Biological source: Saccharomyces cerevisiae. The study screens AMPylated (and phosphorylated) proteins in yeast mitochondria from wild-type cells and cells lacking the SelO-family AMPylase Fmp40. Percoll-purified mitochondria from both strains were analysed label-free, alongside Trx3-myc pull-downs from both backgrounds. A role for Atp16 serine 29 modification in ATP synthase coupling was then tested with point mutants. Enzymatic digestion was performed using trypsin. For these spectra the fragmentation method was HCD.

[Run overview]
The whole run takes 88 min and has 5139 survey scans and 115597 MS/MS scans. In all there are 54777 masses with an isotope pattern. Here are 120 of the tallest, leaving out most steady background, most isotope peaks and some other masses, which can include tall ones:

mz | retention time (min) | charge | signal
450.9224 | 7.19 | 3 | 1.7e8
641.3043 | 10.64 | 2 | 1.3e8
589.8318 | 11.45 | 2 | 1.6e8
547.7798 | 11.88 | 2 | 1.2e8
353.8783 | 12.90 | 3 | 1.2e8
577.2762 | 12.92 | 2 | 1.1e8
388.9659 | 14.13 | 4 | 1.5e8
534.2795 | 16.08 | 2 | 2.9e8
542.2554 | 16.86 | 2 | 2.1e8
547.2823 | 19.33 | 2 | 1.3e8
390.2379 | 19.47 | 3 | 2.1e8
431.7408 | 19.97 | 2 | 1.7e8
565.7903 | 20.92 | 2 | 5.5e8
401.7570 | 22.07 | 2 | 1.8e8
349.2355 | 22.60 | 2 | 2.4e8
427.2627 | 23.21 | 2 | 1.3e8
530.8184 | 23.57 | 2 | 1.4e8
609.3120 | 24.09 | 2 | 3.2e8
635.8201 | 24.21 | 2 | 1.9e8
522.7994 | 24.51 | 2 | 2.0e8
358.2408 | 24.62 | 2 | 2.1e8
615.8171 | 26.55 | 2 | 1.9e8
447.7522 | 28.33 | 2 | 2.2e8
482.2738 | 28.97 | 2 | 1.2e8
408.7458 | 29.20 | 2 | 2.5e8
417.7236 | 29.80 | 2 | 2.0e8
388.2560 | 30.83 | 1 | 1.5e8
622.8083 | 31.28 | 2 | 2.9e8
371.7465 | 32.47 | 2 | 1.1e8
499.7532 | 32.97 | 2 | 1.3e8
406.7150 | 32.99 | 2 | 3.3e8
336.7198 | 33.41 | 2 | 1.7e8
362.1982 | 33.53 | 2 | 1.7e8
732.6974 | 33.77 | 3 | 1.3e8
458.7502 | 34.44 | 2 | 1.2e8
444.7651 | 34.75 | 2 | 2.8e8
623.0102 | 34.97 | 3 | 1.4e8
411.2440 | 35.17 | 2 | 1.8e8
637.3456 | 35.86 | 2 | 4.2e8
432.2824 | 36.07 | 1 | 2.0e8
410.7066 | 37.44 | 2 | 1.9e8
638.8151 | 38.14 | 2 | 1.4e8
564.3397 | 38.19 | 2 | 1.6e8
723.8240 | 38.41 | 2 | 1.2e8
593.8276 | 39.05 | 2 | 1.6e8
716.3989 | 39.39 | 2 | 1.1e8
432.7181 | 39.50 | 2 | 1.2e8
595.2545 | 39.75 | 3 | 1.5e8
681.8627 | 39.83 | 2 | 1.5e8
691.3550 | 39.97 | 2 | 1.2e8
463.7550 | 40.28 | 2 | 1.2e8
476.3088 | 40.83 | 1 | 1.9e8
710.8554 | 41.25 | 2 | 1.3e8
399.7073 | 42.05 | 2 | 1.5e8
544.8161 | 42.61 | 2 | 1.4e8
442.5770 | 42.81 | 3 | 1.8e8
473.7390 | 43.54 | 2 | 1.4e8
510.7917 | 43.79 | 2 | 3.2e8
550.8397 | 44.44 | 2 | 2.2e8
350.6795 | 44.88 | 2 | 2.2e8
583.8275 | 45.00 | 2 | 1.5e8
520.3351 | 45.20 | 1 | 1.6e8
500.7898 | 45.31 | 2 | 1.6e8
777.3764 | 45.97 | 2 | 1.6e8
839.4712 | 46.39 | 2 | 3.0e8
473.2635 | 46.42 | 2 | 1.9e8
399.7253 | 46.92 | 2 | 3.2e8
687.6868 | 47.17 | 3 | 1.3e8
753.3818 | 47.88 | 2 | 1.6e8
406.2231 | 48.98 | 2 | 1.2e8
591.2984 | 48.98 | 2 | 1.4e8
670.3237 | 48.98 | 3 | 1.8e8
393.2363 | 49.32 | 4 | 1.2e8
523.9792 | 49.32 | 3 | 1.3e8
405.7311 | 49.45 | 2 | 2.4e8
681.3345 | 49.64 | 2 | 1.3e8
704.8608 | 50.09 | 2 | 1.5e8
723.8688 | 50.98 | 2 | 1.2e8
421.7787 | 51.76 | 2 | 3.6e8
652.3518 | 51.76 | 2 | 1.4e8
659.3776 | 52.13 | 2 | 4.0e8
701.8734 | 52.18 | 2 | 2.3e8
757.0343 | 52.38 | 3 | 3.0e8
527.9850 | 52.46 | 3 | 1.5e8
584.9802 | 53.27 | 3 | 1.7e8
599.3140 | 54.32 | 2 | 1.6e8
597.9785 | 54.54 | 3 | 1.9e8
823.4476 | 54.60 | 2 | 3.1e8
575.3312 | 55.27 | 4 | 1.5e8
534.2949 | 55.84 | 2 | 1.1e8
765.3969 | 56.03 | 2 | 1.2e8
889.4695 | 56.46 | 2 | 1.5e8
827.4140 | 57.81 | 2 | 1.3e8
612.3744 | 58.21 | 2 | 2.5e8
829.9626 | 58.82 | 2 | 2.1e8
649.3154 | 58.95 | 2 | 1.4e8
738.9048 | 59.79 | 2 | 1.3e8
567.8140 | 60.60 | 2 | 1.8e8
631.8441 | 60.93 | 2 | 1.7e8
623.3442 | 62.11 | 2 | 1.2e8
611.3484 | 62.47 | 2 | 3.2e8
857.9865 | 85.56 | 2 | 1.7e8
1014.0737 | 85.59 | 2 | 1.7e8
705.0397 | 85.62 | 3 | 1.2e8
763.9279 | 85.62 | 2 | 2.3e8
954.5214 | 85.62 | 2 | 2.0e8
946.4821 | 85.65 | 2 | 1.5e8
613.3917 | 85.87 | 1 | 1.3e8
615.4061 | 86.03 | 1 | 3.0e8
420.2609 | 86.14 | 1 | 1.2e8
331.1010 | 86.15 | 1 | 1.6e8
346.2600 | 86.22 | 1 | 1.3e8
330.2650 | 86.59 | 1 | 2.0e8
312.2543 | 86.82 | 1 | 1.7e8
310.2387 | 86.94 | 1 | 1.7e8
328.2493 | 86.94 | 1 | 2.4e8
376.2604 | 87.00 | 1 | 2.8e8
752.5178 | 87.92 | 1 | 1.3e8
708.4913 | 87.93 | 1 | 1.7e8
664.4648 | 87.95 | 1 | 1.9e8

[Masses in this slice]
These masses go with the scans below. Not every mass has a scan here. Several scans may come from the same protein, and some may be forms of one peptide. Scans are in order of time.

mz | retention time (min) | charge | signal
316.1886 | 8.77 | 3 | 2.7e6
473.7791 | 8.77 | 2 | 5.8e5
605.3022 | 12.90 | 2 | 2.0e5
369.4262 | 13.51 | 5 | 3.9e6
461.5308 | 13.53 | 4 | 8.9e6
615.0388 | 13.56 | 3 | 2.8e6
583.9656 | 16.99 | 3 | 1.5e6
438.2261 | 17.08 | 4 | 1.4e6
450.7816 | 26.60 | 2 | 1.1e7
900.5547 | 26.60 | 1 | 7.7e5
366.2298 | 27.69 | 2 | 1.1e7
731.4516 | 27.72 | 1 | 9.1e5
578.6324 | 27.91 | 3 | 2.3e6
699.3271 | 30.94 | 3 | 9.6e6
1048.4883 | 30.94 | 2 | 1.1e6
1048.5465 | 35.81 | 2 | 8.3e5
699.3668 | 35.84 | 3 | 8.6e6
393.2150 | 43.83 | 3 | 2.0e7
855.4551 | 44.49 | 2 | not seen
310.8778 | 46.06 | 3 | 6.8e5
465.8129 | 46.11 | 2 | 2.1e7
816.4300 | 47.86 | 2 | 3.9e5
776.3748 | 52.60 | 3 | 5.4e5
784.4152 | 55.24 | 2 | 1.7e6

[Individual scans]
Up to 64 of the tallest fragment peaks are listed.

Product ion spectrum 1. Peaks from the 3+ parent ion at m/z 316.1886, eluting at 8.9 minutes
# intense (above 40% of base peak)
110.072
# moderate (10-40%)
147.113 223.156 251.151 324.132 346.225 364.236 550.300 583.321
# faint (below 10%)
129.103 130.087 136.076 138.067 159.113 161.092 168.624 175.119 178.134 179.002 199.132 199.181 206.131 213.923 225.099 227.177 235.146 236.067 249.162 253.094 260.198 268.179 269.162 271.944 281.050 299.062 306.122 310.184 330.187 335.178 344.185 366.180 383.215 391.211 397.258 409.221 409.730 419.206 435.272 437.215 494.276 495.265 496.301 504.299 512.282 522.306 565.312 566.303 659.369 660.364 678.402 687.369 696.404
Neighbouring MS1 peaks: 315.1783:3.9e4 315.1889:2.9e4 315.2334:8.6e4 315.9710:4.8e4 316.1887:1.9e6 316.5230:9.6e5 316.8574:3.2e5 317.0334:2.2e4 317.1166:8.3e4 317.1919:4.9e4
Peaks accounted for:
- 110.072: imm H
- 129.103: y_1-H2O
- 130.087: y_1-NH3
- 147.113: y_1
- 199.132: y_3^2+
- 199.181: int LI-CO
- 223.156: a_2
- 225.099: int DH-CO
- 227.177: int LI
- 251.151: b_2
- 253.094: int DH
- 260.198: y_2
- 310.184: p-H2O^3+
- 324.132: int ADH
- 335.178: b_6-H2O^2+
- 344.185: b_6^2+
- 346.225: b_3-H2O
- 364.236: b_3
- 366.180: int DHL
- 397.258: y_3
- 435.272: b_4
- 437.215: int IADH
- 494.276: y_4-H2O
- 512.282: y_4
- 522.306: a_5
- 550.300: b_5
- 565.312: y_5-H2O
- 583.321: y_5
- 678.402: y_6-H2O
- 696.404: y_6
Proposed sequence: HLIADHLK (99%)

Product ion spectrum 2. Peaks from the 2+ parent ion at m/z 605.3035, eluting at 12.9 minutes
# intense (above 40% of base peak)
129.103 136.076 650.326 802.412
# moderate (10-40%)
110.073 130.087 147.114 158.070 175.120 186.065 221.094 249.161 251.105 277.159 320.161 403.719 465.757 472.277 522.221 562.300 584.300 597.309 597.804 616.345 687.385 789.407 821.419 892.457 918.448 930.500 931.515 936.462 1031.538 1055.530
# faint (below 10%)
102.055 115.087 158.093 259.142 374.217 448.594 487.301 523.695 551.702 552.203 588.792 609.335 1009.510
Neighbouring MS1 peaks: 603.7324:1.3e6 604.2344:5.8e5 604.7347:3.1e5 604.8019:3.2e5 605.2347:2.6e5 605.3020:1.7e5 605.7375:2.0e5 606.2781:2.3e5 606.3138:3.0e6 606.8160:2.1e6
Peaks accounted for:
- 102.055: imm E
- 136.076: imm Y
- 158.093: y_1-NH3
- 175.120: y_1
- 251.105: a_2
- 374.217: y_3
- 465.757: y_8^2+
- 487.301: y_4
- 522.221: b_4
- 616.345: y_5
- 687.385: y_6
- 802.412: y_7
- 930.500: y_8
Proposed sequence: DYKDAEIAQR via the M+1 peak (99%)

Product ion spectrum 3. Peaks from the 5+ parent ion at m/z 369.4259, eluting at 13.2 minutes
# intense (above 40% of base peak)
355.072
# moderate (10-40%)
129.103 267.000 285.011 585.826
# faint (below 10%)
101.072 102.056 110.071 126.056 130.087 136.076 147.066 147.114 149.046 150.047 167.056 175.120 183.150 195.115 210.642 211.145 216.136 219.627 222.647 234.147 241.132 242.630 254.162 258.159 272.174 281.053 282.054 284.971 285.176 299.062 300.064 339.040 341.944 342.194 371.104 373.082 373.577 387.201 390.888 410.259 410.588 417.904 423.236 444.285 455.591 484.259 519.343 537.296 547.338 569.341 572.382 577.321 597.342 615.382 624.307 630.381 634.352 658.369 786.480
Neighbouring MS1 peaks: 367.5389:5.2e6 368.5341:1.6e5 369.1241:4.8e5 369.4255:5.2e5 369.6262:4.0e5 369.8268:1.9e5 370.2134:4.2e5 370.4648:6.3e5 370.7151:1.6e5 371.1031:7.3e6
Peaks accounted for:
- 101.072: imm Q
- 102.056: imm E
- 129.103: y_1-H2O
- 130.087: y_1-NH3
- 147.114: y_1
- 216.136: y_2-H2O
- 222.647: y_4^2+
- 234.147: y_2
- 241.132: b_2-NH3
- 242.630: b_4^2+
- 258.159: b_2
- 373.577: y_10^3+
- 387.201: b_3
- 444.285: y_4
- 484.259: b_4
- 572.382: y_5
- 597.342: b_5
- 615.382: y_11-NH3^2+
Proposed sequence: TREPLQPRPPVKPLSK (90%)

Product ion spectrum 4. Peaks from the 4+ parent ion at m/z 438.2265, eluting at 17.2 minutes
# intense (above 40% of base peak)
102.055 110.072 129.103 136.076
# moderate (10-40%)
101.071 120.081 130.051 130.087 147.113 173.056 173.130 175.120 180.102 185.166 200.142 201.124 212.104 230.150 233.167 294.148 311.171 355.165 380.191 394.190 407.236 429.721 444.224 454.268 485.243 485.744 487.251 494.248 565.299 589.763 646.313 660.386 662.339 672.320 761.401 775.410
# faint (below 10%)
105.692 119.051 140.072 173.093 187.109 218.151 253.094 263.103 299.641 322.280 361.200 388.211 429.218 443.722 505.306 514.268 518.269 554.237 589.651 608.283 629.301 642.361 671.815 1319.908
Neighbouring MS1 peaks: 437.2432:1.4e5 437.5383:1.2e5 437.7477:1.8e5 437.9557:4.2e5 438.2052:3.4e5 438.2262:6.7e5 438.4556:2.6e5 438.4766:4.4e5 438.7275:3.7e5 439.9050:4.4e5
Peaks accounted for:
- 101.071: imm Q
- 102.055: imm E
- 110.072: imm H
- 120.081: imm F
- 129.103: y_1-H2O
- 130.087: y_1-NH3
- 147.113: y_1
- 230.150: y_2-CH4SO
- 233.167: a_2
- 294.148: y_2
- 394.190: b_6^2+
- 407.236: y_3
- 443.722: b_7^2+
- 485.243: b_8-H2O^2+
- 485.744: b_8-H2O^2+ iso1
- 494.248: b_8^2+
- 518.269: y_4-NH3
- 646.313: y_5-H2O
- 672.320: b_11^2+
Proposed sequence: IFHDHHVTVEQLM(ox)K (90%)

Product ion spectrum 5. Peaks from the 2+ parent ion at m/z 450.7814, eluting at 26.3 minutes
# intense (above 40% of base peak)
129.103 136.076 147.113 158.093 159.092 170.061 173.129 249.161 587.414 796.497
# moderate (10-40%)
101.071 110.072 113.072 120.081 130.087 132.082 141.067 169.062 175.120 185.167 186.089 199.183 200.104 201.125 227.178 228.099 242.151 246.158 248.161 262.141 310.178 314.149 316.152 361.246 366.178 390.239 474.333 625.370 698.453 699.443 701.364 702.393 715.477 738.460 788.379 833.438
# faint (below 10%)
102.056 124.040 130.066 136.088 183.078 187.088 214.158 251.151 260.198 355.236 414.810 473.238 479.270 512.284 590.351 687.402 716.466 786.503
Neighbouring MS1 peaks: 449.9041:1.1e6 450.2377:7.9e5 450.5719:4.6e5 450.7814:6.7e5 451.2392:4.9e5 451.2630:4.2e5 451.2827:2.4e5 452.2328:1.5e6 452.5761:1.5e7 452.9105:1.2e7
Peaks accounted for:
- 101.071: imm Q
- 129.103: y_1-H2O
- 130.087: y_1-NH3
- 147.113: y_1
- 158.093: a_2
- 169.062: b_2-NH3
- 186.089: b_2
- 248.161: y_2
- 314.149: b_3
- 355.236: int QIL
- 361.246: y_3
- 474.333: y_4
- 587.414: y_5
- 698.453: y_6-NH3
- 715.477: y_6
- 786.503: y_7
Proposed sequence: NAQILLTK (95%)

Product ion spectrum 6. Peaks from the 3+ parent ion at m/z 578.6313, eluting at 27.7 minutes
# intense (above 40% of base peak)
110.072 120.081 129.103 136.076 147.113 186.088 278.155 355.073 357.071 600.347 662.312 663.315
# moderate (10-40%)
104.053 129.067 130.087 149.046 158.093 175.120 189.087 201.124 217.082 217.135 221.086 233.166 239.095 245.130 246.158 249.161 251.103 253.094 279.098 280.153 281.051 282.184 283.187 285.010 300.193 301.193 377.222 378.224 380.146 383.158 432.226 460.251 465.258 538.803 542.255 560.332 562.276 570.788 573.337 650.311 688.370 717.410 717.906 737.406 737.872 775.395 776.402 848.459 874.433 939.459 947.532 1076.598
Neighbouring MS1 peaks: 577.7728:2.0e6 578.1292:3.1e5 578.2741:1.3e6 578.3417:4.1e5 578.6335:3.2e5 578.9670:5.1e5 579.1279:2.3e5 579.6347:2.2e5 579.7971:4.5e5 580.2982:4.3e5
Peaks accounted for:
- 104.053: imm M
- 110.072: imm H
- 120.081: imm F
- 129.103: y_1-H2O
- 130.087: y_1-NH3
- 147.113: y_1
- 233.166: a_2
- 278.155: y_2
- 282.184: int VTV-H2O
- 300.193: int VTV
- 465.258: y_8-H2O^2+
- 650.311: b_5
- 848.459: y_7
- 947.532: y_8
Proposed sequence: IFHDHHVTVEQLMK (90%)

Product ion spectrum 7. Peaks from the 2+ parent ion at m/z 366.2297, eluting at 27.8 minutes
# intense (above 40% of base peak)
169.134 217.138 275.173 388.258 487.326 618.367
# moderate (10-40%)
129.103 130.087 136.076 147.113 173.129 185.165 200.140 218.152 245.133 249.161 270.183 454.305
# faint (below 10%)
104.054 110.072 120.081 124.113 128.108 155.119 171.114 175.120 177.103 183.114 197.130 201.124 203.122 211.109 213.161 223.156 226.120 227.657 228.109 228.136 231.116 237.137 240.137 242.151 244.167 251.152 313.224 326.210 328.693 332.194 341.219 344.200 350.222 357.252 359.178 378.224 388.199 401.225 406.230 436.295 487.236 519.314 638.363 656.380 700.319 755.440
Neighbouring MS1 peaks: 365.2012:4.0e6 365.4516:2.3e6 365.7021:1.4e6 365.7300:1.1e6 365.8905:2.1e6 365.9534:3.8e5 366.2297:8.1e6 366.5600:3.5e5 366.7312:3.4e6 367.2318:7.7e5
Peaks accounted for:
- 104.054: imm M
- 129.103: y_1-H2O
- 130.087: y_1-NH3
- 147.113: y_1
- 171.114: int IG
- 185.165: int VI-CO
- 200.140: y_2-H2O
- 201.124: y_2-NH3
- 203.122: int MV-CO
- 213.161: int VI
- 217.138: a_2
- 218.152: y_2
- 231.116: int MV
- 242.151: int IGA
- 244.167: y_5^2+
- 245.133: b_2
- 270.183: int VIG
- 275.173: y_3
- 341.219: int VIGA
- 344.200: b_3
- 388.258: y_4
- 401.225: int MVIG
- 487.326: y_5
- 618.367: y_6
Proposed sequence: LMVIGAK (99%)

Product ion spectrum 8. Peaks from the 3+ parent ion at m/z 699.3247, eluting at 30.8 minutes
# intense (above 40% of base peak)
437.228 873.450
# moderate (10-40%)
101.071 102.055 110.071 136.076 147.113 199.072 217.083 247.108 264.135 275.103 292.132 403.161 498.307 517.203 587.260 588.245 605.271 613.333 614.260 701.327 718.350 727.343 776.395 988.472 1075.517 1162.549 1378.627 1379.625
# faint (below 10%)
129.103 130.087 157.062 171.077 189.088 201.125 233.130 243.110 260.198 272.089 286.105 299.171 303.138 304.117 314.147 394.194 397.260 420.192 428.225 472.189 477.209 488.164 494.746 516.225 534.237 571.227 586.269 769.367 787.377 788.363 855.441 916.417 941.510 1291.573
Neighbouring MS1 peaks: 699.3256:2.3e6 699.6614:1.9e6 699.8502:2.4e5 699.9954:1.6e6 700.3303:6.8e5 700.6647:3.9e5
Peaks accounted for:
- 101.071: a_1
- 102.055: imm E
- 110.071: imm H
- 129.103: y_1-H2O
- 130.087: y_1-NH3
- 136.076: imm Y
- 147.113: y_1
- 189.088: int SE-CO
- 199.072: int SE-H2O
- 201.125: int LS
- 217.083: int SE
- 243.110: int QN
- 260.198: y_2
- 264.135: a_2
- 275.103: b_2-NH3
- 286.105: int SES-H2O
- 292.132: b_2
- 299.171: int NAL
- 304.117: int SES
- 314.147: int QNA
- 397.260: y_3
- 403.161: b_3-NH3
- 420.192: b_3
- 428.225: y_7-H2O^2+
- 437.228: y_7^2+
- 477.209: int YQNA
- 494.746: y_8^2+
- 498.307: y_4
- 516.225: b_4-H2O
- 517.203: b_4-NH3
- 534.237: b_4
- 587.260: b_5-H2O
- 588.245: b_5-NH3
- 605.271: b_5
- 613.333: y_5
- 614.260: int PYDTH
- 701.327: b_6-NH3
- 718.350: b_6
- 727.343: int PYDTHL
- 776.395: y_6
- 787.377: b_7-H2O
- 788.363: b_7-NH3
- 855.441: y_7-H2O
- 873.450: y_7
- 916.417: b_8-H2O
- 988.472: y_8
- 1075.517: y_9
- 1162.549: y_10
- 1291.573: y_11
- 1378.627: y_12
- 1379.625: y_12 iso1
Proposed sequence: QYQNALSESSDPYDTHLK (99%)

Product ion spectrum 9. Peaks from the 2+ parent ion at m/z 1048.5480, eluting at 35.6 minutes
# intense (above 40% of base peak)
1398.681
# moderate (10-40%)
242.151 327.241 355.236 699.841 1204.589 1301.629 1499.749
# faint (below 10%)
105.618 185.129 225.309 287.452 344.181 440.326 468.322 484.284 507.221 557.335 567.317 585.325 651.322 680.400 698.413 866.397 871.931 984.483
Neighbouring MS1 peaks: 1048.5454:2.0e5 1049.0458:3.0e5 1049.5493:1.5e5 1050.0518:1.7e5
Peaks accounted for:
- 185.129: b_2
- 242.151: b_3
- 327.241: a_4
- 344.181: int LET
- 355.236: b_4
- 440.326: a_5
- 468.322: b_5
- 651.322: y_11^2+
- 680.400: b_7-H2O
- 698.413: b_7
- 699.841: y_12^2+
- 1301.629: y_11
- 1398.681: y_12
Proposed sequence: ALGLLETPPPQESTEKEEK (90%)

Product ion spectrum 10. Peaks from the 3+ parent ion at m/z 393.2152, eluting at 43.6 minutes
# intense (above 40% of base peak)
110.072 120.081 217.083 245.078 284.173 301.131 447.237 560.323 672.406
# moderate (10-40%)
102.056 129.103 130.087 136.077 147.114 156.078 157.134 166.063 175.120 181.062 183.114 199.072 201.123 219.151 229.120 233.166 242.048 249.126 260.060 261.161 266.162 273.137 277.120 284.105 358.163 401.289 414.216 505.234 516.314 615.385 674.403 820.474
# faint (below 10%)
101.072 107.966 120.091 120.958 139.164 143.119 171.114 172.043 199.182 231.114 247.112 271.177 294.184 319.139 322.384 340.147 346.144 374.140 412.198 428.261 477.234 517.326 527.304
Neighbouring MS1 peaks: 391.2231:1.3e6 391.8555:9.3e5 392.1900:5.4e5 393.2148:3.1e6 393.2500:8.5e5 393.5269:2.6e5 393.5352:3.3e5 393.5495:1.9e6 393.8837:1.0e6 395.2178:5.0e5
Peaks accounted for:
- 102.056: imm E
- 110.072: imm H
- 120.081: imm F
- 129.103: y_1-H2O
- 130.087: y_1-NH3
- 136.077: imm Y
- 147.114: y_1
- 201.123: a_2
- 229.120: b_2
- 266.162: y_2-H2O
- 284.173: y_2
- 358.163: b_3
- 414.216: int IYH
- 447.237: y_3
- 477.234: a_4
- 505.234: b_4
- 527.304: int LIYH
- 560.323: y_4
- 820.474: y_6
Proposed sequence: LDEFLIYHK (99%)

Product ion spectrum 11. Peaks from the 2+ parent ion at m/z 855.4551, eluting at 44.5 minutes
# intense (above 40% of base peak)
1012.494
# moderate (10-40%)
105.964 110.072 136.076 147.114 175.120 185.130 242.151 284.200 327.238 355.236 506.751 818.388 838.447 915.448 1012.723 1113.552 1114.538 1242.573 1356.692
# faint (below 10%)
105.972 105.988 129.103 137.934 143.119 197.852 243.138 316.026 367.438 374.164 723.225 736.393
Against scan 9, the neutral mass is about 386.19 Da lighter. Recurring here: that scan's b_2, b_3 and b_4. Moved by the same mass, divided by the ion's charge: scan 9's y_11 to 915.448 (y_8 here), y_12 to 1012.494 (y_9 here), y_12^2+ to 506.751 (y_9^2+ here).
Peaks accounted for:
- 129.103: y_1-H2O
- 147.114: y_1
- 185.130: b_2
- 242.151: b_3
- 284.200: int LGL
- 327.238: a_4
- 355.236: b_4
- 506.751: y_9^2+
- 818.388: y_7
- 915.448: y_8
- 1012.494: y_9
- 1113.552: y_10
- 1242.573: y_11
Proposed sequence: ALGLLETPPPQESTEK (99%)

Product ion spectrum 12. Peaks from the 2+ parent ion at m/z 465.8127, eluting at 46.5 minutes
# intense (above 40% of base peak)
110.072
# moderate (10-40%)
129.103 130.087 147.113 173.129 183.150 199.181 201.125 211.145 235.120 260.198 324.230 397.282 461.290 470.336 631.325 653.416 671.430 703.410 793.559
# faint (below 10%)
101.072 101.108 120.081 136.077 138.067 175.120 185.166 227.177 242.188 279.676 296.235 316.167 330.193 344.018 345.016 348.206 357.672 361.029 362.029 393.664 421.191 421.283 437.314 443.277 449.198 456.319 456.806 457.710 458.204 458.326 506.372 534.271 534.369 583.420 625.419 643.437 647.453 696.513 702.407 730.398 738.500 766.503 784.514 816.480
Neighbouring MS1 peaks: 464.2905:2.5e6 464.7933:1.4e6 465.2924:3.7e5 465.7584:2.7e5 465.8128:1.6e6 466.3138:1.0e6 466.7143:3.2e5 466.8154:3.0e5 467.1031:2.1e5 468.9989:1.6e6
Peaks accounted for:
- 101.108: imm K
- 110.072: imm H
- 129.103: y_1-H2O
- 130.087: y_1-NH3
- 147.113: y_1
- 183.150: int PL-CO
- 199.181: int LL-CO
- 211.145: int PL
- 227.177: int LL
- 235.120: b_2
- 242.188: y_2-H2O
- 260.198: y_2
- 279.676: b_5^2+
- 324.230: int PLL
- 330.193: b_3-H2O
- 348.206: b_3
- 397.282: y_7^2+
- 421.283: int PLLP
- 437.314: int LLPL
- 443.277: b_4-H2O
- 456.806: p-H2O^2+
- 461.290: b_4
- 470.336: y_4
- 534.369: int PLLPL
- 583.420: y_5
- 643.437: a_6
- 647.453: int PLLPLL
- 653.416: b_6-H2O
- 671.430: b_6
- 696.513: y_6
- 766.503: b_7-H2O
- 784.514: b_7
- 793.559: y_7
Proposed sequence: HPLLPLLK (99%)

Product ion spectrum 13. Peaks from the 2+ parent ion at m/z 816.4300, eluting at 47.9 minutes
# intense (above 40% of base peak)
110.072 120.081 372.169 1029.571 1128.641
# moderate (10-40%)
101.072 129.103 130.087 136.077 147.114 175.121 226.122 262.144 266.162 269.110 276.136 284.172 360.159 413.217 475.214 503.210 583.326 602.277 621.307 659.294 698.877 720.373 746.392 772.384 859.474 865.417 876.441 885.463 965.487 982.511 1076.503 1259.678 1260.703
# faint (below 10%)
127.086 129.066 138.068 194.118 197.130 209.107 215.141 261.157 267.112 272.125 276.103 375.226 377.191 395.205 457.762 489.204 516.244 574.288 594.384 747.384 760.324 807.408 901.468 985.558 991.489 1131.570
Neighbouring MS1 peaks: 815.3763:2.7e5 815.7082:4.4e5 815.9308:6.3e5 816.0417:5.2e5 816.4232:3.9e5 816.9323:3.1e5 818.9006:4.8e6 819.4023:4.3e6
Peaks accounted for:
- 110.072: imm H
- 129.103: y_1-H2O
- 130.087: y_1-NH3
- 136.077: imm Y
- 147.114: y_1
- 266.162: y_2-H2O
- 267.112: int EH
- 269.110: int HM
- 284.172: y_2
- 372.169: b_3
- 395.205: y_3-H2O
- 413.217: y_3
- 475.214: a_4
- 503.210: b_4
- 583.326: y_5
- 602.277: b_5
- 659.294: b_6
- 698.877: y_12^2+
- 746.392: y_6
- 772.384: b_7
- 807.408: p-NH3^2+
- 859.474: y_7
- 885.463: b_8
- 1029.571: y_9
- 1128.641: y_10
- 1259.678: y_11
Proposed sequence: YAHMVGLLYGIEHK via the M+1 peak (99%)

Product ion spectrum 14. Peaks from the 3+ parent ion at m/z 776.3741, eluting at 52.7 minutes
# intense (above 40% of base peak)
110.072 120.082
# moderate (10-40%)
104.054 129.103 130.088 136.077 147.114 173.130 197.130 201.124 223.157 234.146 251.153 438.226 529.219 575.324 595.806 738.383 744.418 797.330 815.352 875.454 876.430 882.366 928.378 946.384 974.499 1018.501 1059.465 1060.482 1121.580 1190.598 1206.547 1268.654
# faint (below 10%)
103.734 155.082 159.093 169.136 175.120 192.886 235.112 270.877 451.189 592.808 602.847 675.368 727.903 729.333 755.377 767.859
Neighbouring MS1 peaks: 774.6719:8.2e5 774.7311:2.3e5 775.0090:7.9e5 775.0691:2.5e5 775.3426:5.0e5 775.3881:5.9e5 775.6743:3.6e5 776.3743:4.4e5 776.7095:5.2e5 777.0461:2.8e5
Peaks accounted for:
- 104.054: imm M
- 110.072: imm H
- 120.082: imm F
- 129.103: y_1-H2O
- 130.088: y_1-NH3
- 136.077: imm Y
- 147.114: y_1
- 173.130: int LS-CO
- 201.124: int LS
- 223.157: a_2
- 234.146: y_2
- 251.153: b_2
- 438.226: y_7^2+
- 529.219: int HYNN
- 575.324: y_5
- 738.383: y_6
- 797.330: b_7-H2O
- 815.352: b_7
- 875.454: y_7
- 928.378: b_8-H2O
- 946.384: b_8
- 974.499: y_8
- 1059.465: b_9
- 1121.580: y_9
- 1206.547: b_10
- 1268.654: y_10
Proposed sequence: HLM(ox)ENSSMIFFVHYNNLSK (98%)

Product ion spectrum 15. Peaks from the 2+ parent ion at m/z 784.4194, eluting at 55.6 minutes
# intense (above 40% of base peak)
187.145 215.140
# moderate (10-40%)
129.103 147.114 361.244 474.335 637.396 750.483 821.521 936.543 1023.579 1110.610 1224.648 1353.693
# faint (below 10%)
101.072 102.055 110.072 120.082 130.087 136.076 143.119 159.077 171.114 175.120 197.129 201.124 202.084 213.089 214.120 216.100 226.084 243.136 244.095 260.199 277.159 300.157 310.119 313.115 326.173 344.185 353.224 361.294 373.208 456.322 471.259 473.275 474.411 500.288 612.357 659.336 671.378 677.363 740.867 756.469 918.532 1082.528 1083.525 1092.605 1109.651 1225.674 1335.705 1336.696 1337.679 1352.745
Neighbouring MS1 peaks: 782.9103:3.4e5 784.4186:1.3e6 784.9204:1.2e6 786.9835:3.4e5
Peaks accounted for:
- 102.055: imm E
- 129.103: y_1-H2O
- 130.087: y_1-NH3
- 136.076: imm Y
- 147.114: y_1
- 187.145: a_2
- 197.129: b_2-H2O
- 202.084: int NS
- 215.140: b_2
- 216.100: int EN-CO
- 226.084: int EN-H2O
- 243.136: int LE
- 244.095: int EN
- 260.199: y_2
- 277.159: int LY
- 300.157: int N(deam)AL
- 326.173: b_3-H2O
- 344.185: b_3
- 361.244: y_3
- 456.322: y_4-H2O
- 474.335: y_4
- 637.396: y_5
- 677.363: y_12^2+
- 750.483: y_6
- 821.521: y_7
- 918.532: y_8-H2O
- 936.543: y_8
- 1023.579: y_9
- 1092.605: y_10-H2O
- 1110.610: y_10
- 1224.648: y_11
- 1335.705: y_12-H2O
- 1336.696: y_12-NH3
- 1353.693: y_12
Proposed sequence: TLENSSN(deam)ALYLTLK (99%)

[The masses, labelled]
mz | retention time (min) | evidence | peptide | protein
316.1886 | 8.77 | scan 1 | HLIADHLK | ZIM17
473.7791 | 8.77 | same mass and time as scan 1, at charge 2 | HLIADHLK | ZIM17
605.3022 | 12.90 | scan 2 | DYKDAEIAQR via the M+1 peak | MRP13
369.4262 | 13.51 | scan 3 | TREPLQPRPPVKPLSK | MRP13
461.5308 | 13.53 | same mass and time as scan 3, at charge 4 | TREPLQPRPPVKPLSK | MRP13
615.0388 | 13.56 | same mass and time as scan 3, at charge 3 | TREPLQPRPPVKPLSK | MRP13
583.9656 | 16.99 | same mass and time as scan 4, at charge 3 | IFHDHHVTVEQLM(ox)K | ZIM17
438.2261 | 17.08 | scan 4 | IFHDHHVTVEQLM(ox)K | ZIM17
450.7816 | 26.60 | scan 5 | NAQILLTK | MRP13
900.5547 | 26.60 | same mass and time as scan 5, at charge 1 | NAQILLTK | MRP13
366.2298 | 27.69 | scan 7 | LMVIGAK | MRPL11
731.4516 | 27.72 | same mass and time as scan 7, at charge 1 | LMVIGAK | MRPL11
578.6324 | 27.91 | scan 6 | IFHDHHVTVEQLMK | ZIM17
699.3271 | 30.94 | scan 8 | QYQNALSESSDPYDTHLK | MRP13
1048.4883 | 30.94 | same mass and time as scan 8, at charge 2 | QYQNALSESSDPYDTHLK | MRP13
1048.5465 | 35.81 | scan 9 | ALGLLETPPPQESTEKEEK | MRP13
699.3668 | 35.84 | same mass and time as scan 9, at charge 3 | ALGLLETPPPQESTEKEEK | MRP13
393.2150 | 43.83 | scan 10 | LDEFLIYHK | MRP13
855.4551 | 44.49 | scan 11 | ALGLLETPPPQESTEK | MRP13
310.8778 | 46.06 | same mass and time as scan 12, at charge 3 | HPLLPLLK | MRPL11
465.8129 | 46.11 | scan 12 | HPLLPLLK | MRPL11
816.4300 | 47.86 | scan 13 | YAHMVGLLYGIEHK via the M+1 peak | MRP13
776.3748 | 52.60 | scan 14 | HLM(ox)ENSSMIFFVHYNNLSK | MRPL11
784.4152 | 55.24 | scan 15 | TLENSSN(deam)ALYLTLK | MRPL11

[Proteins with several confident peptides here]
- Scans 1, 4 and 6: 2 peptides of Mitochondrial protein import protein ZIM17 (ZIM17, P42844). These scans cover residues 107-128 of its 174 residues.
- Scans 2, 3, 5, 8, 9, 10, 11 and 13: 8 peptides of Small ribosomal subunit protein mS27 (MRP13, P12686). These scans cover residues 48-56, 70-77, 84-99, 156-169, 200-209 and 303-339 of its 339 residues.
- Scans 7, 12, 14 and 15: 4 peptides of Large ribosomal subunit protein uL10m (MRPL11, P36521). These scans cover residues 59-77, 127-134, 164-170 and 212-225 of its 249 residues.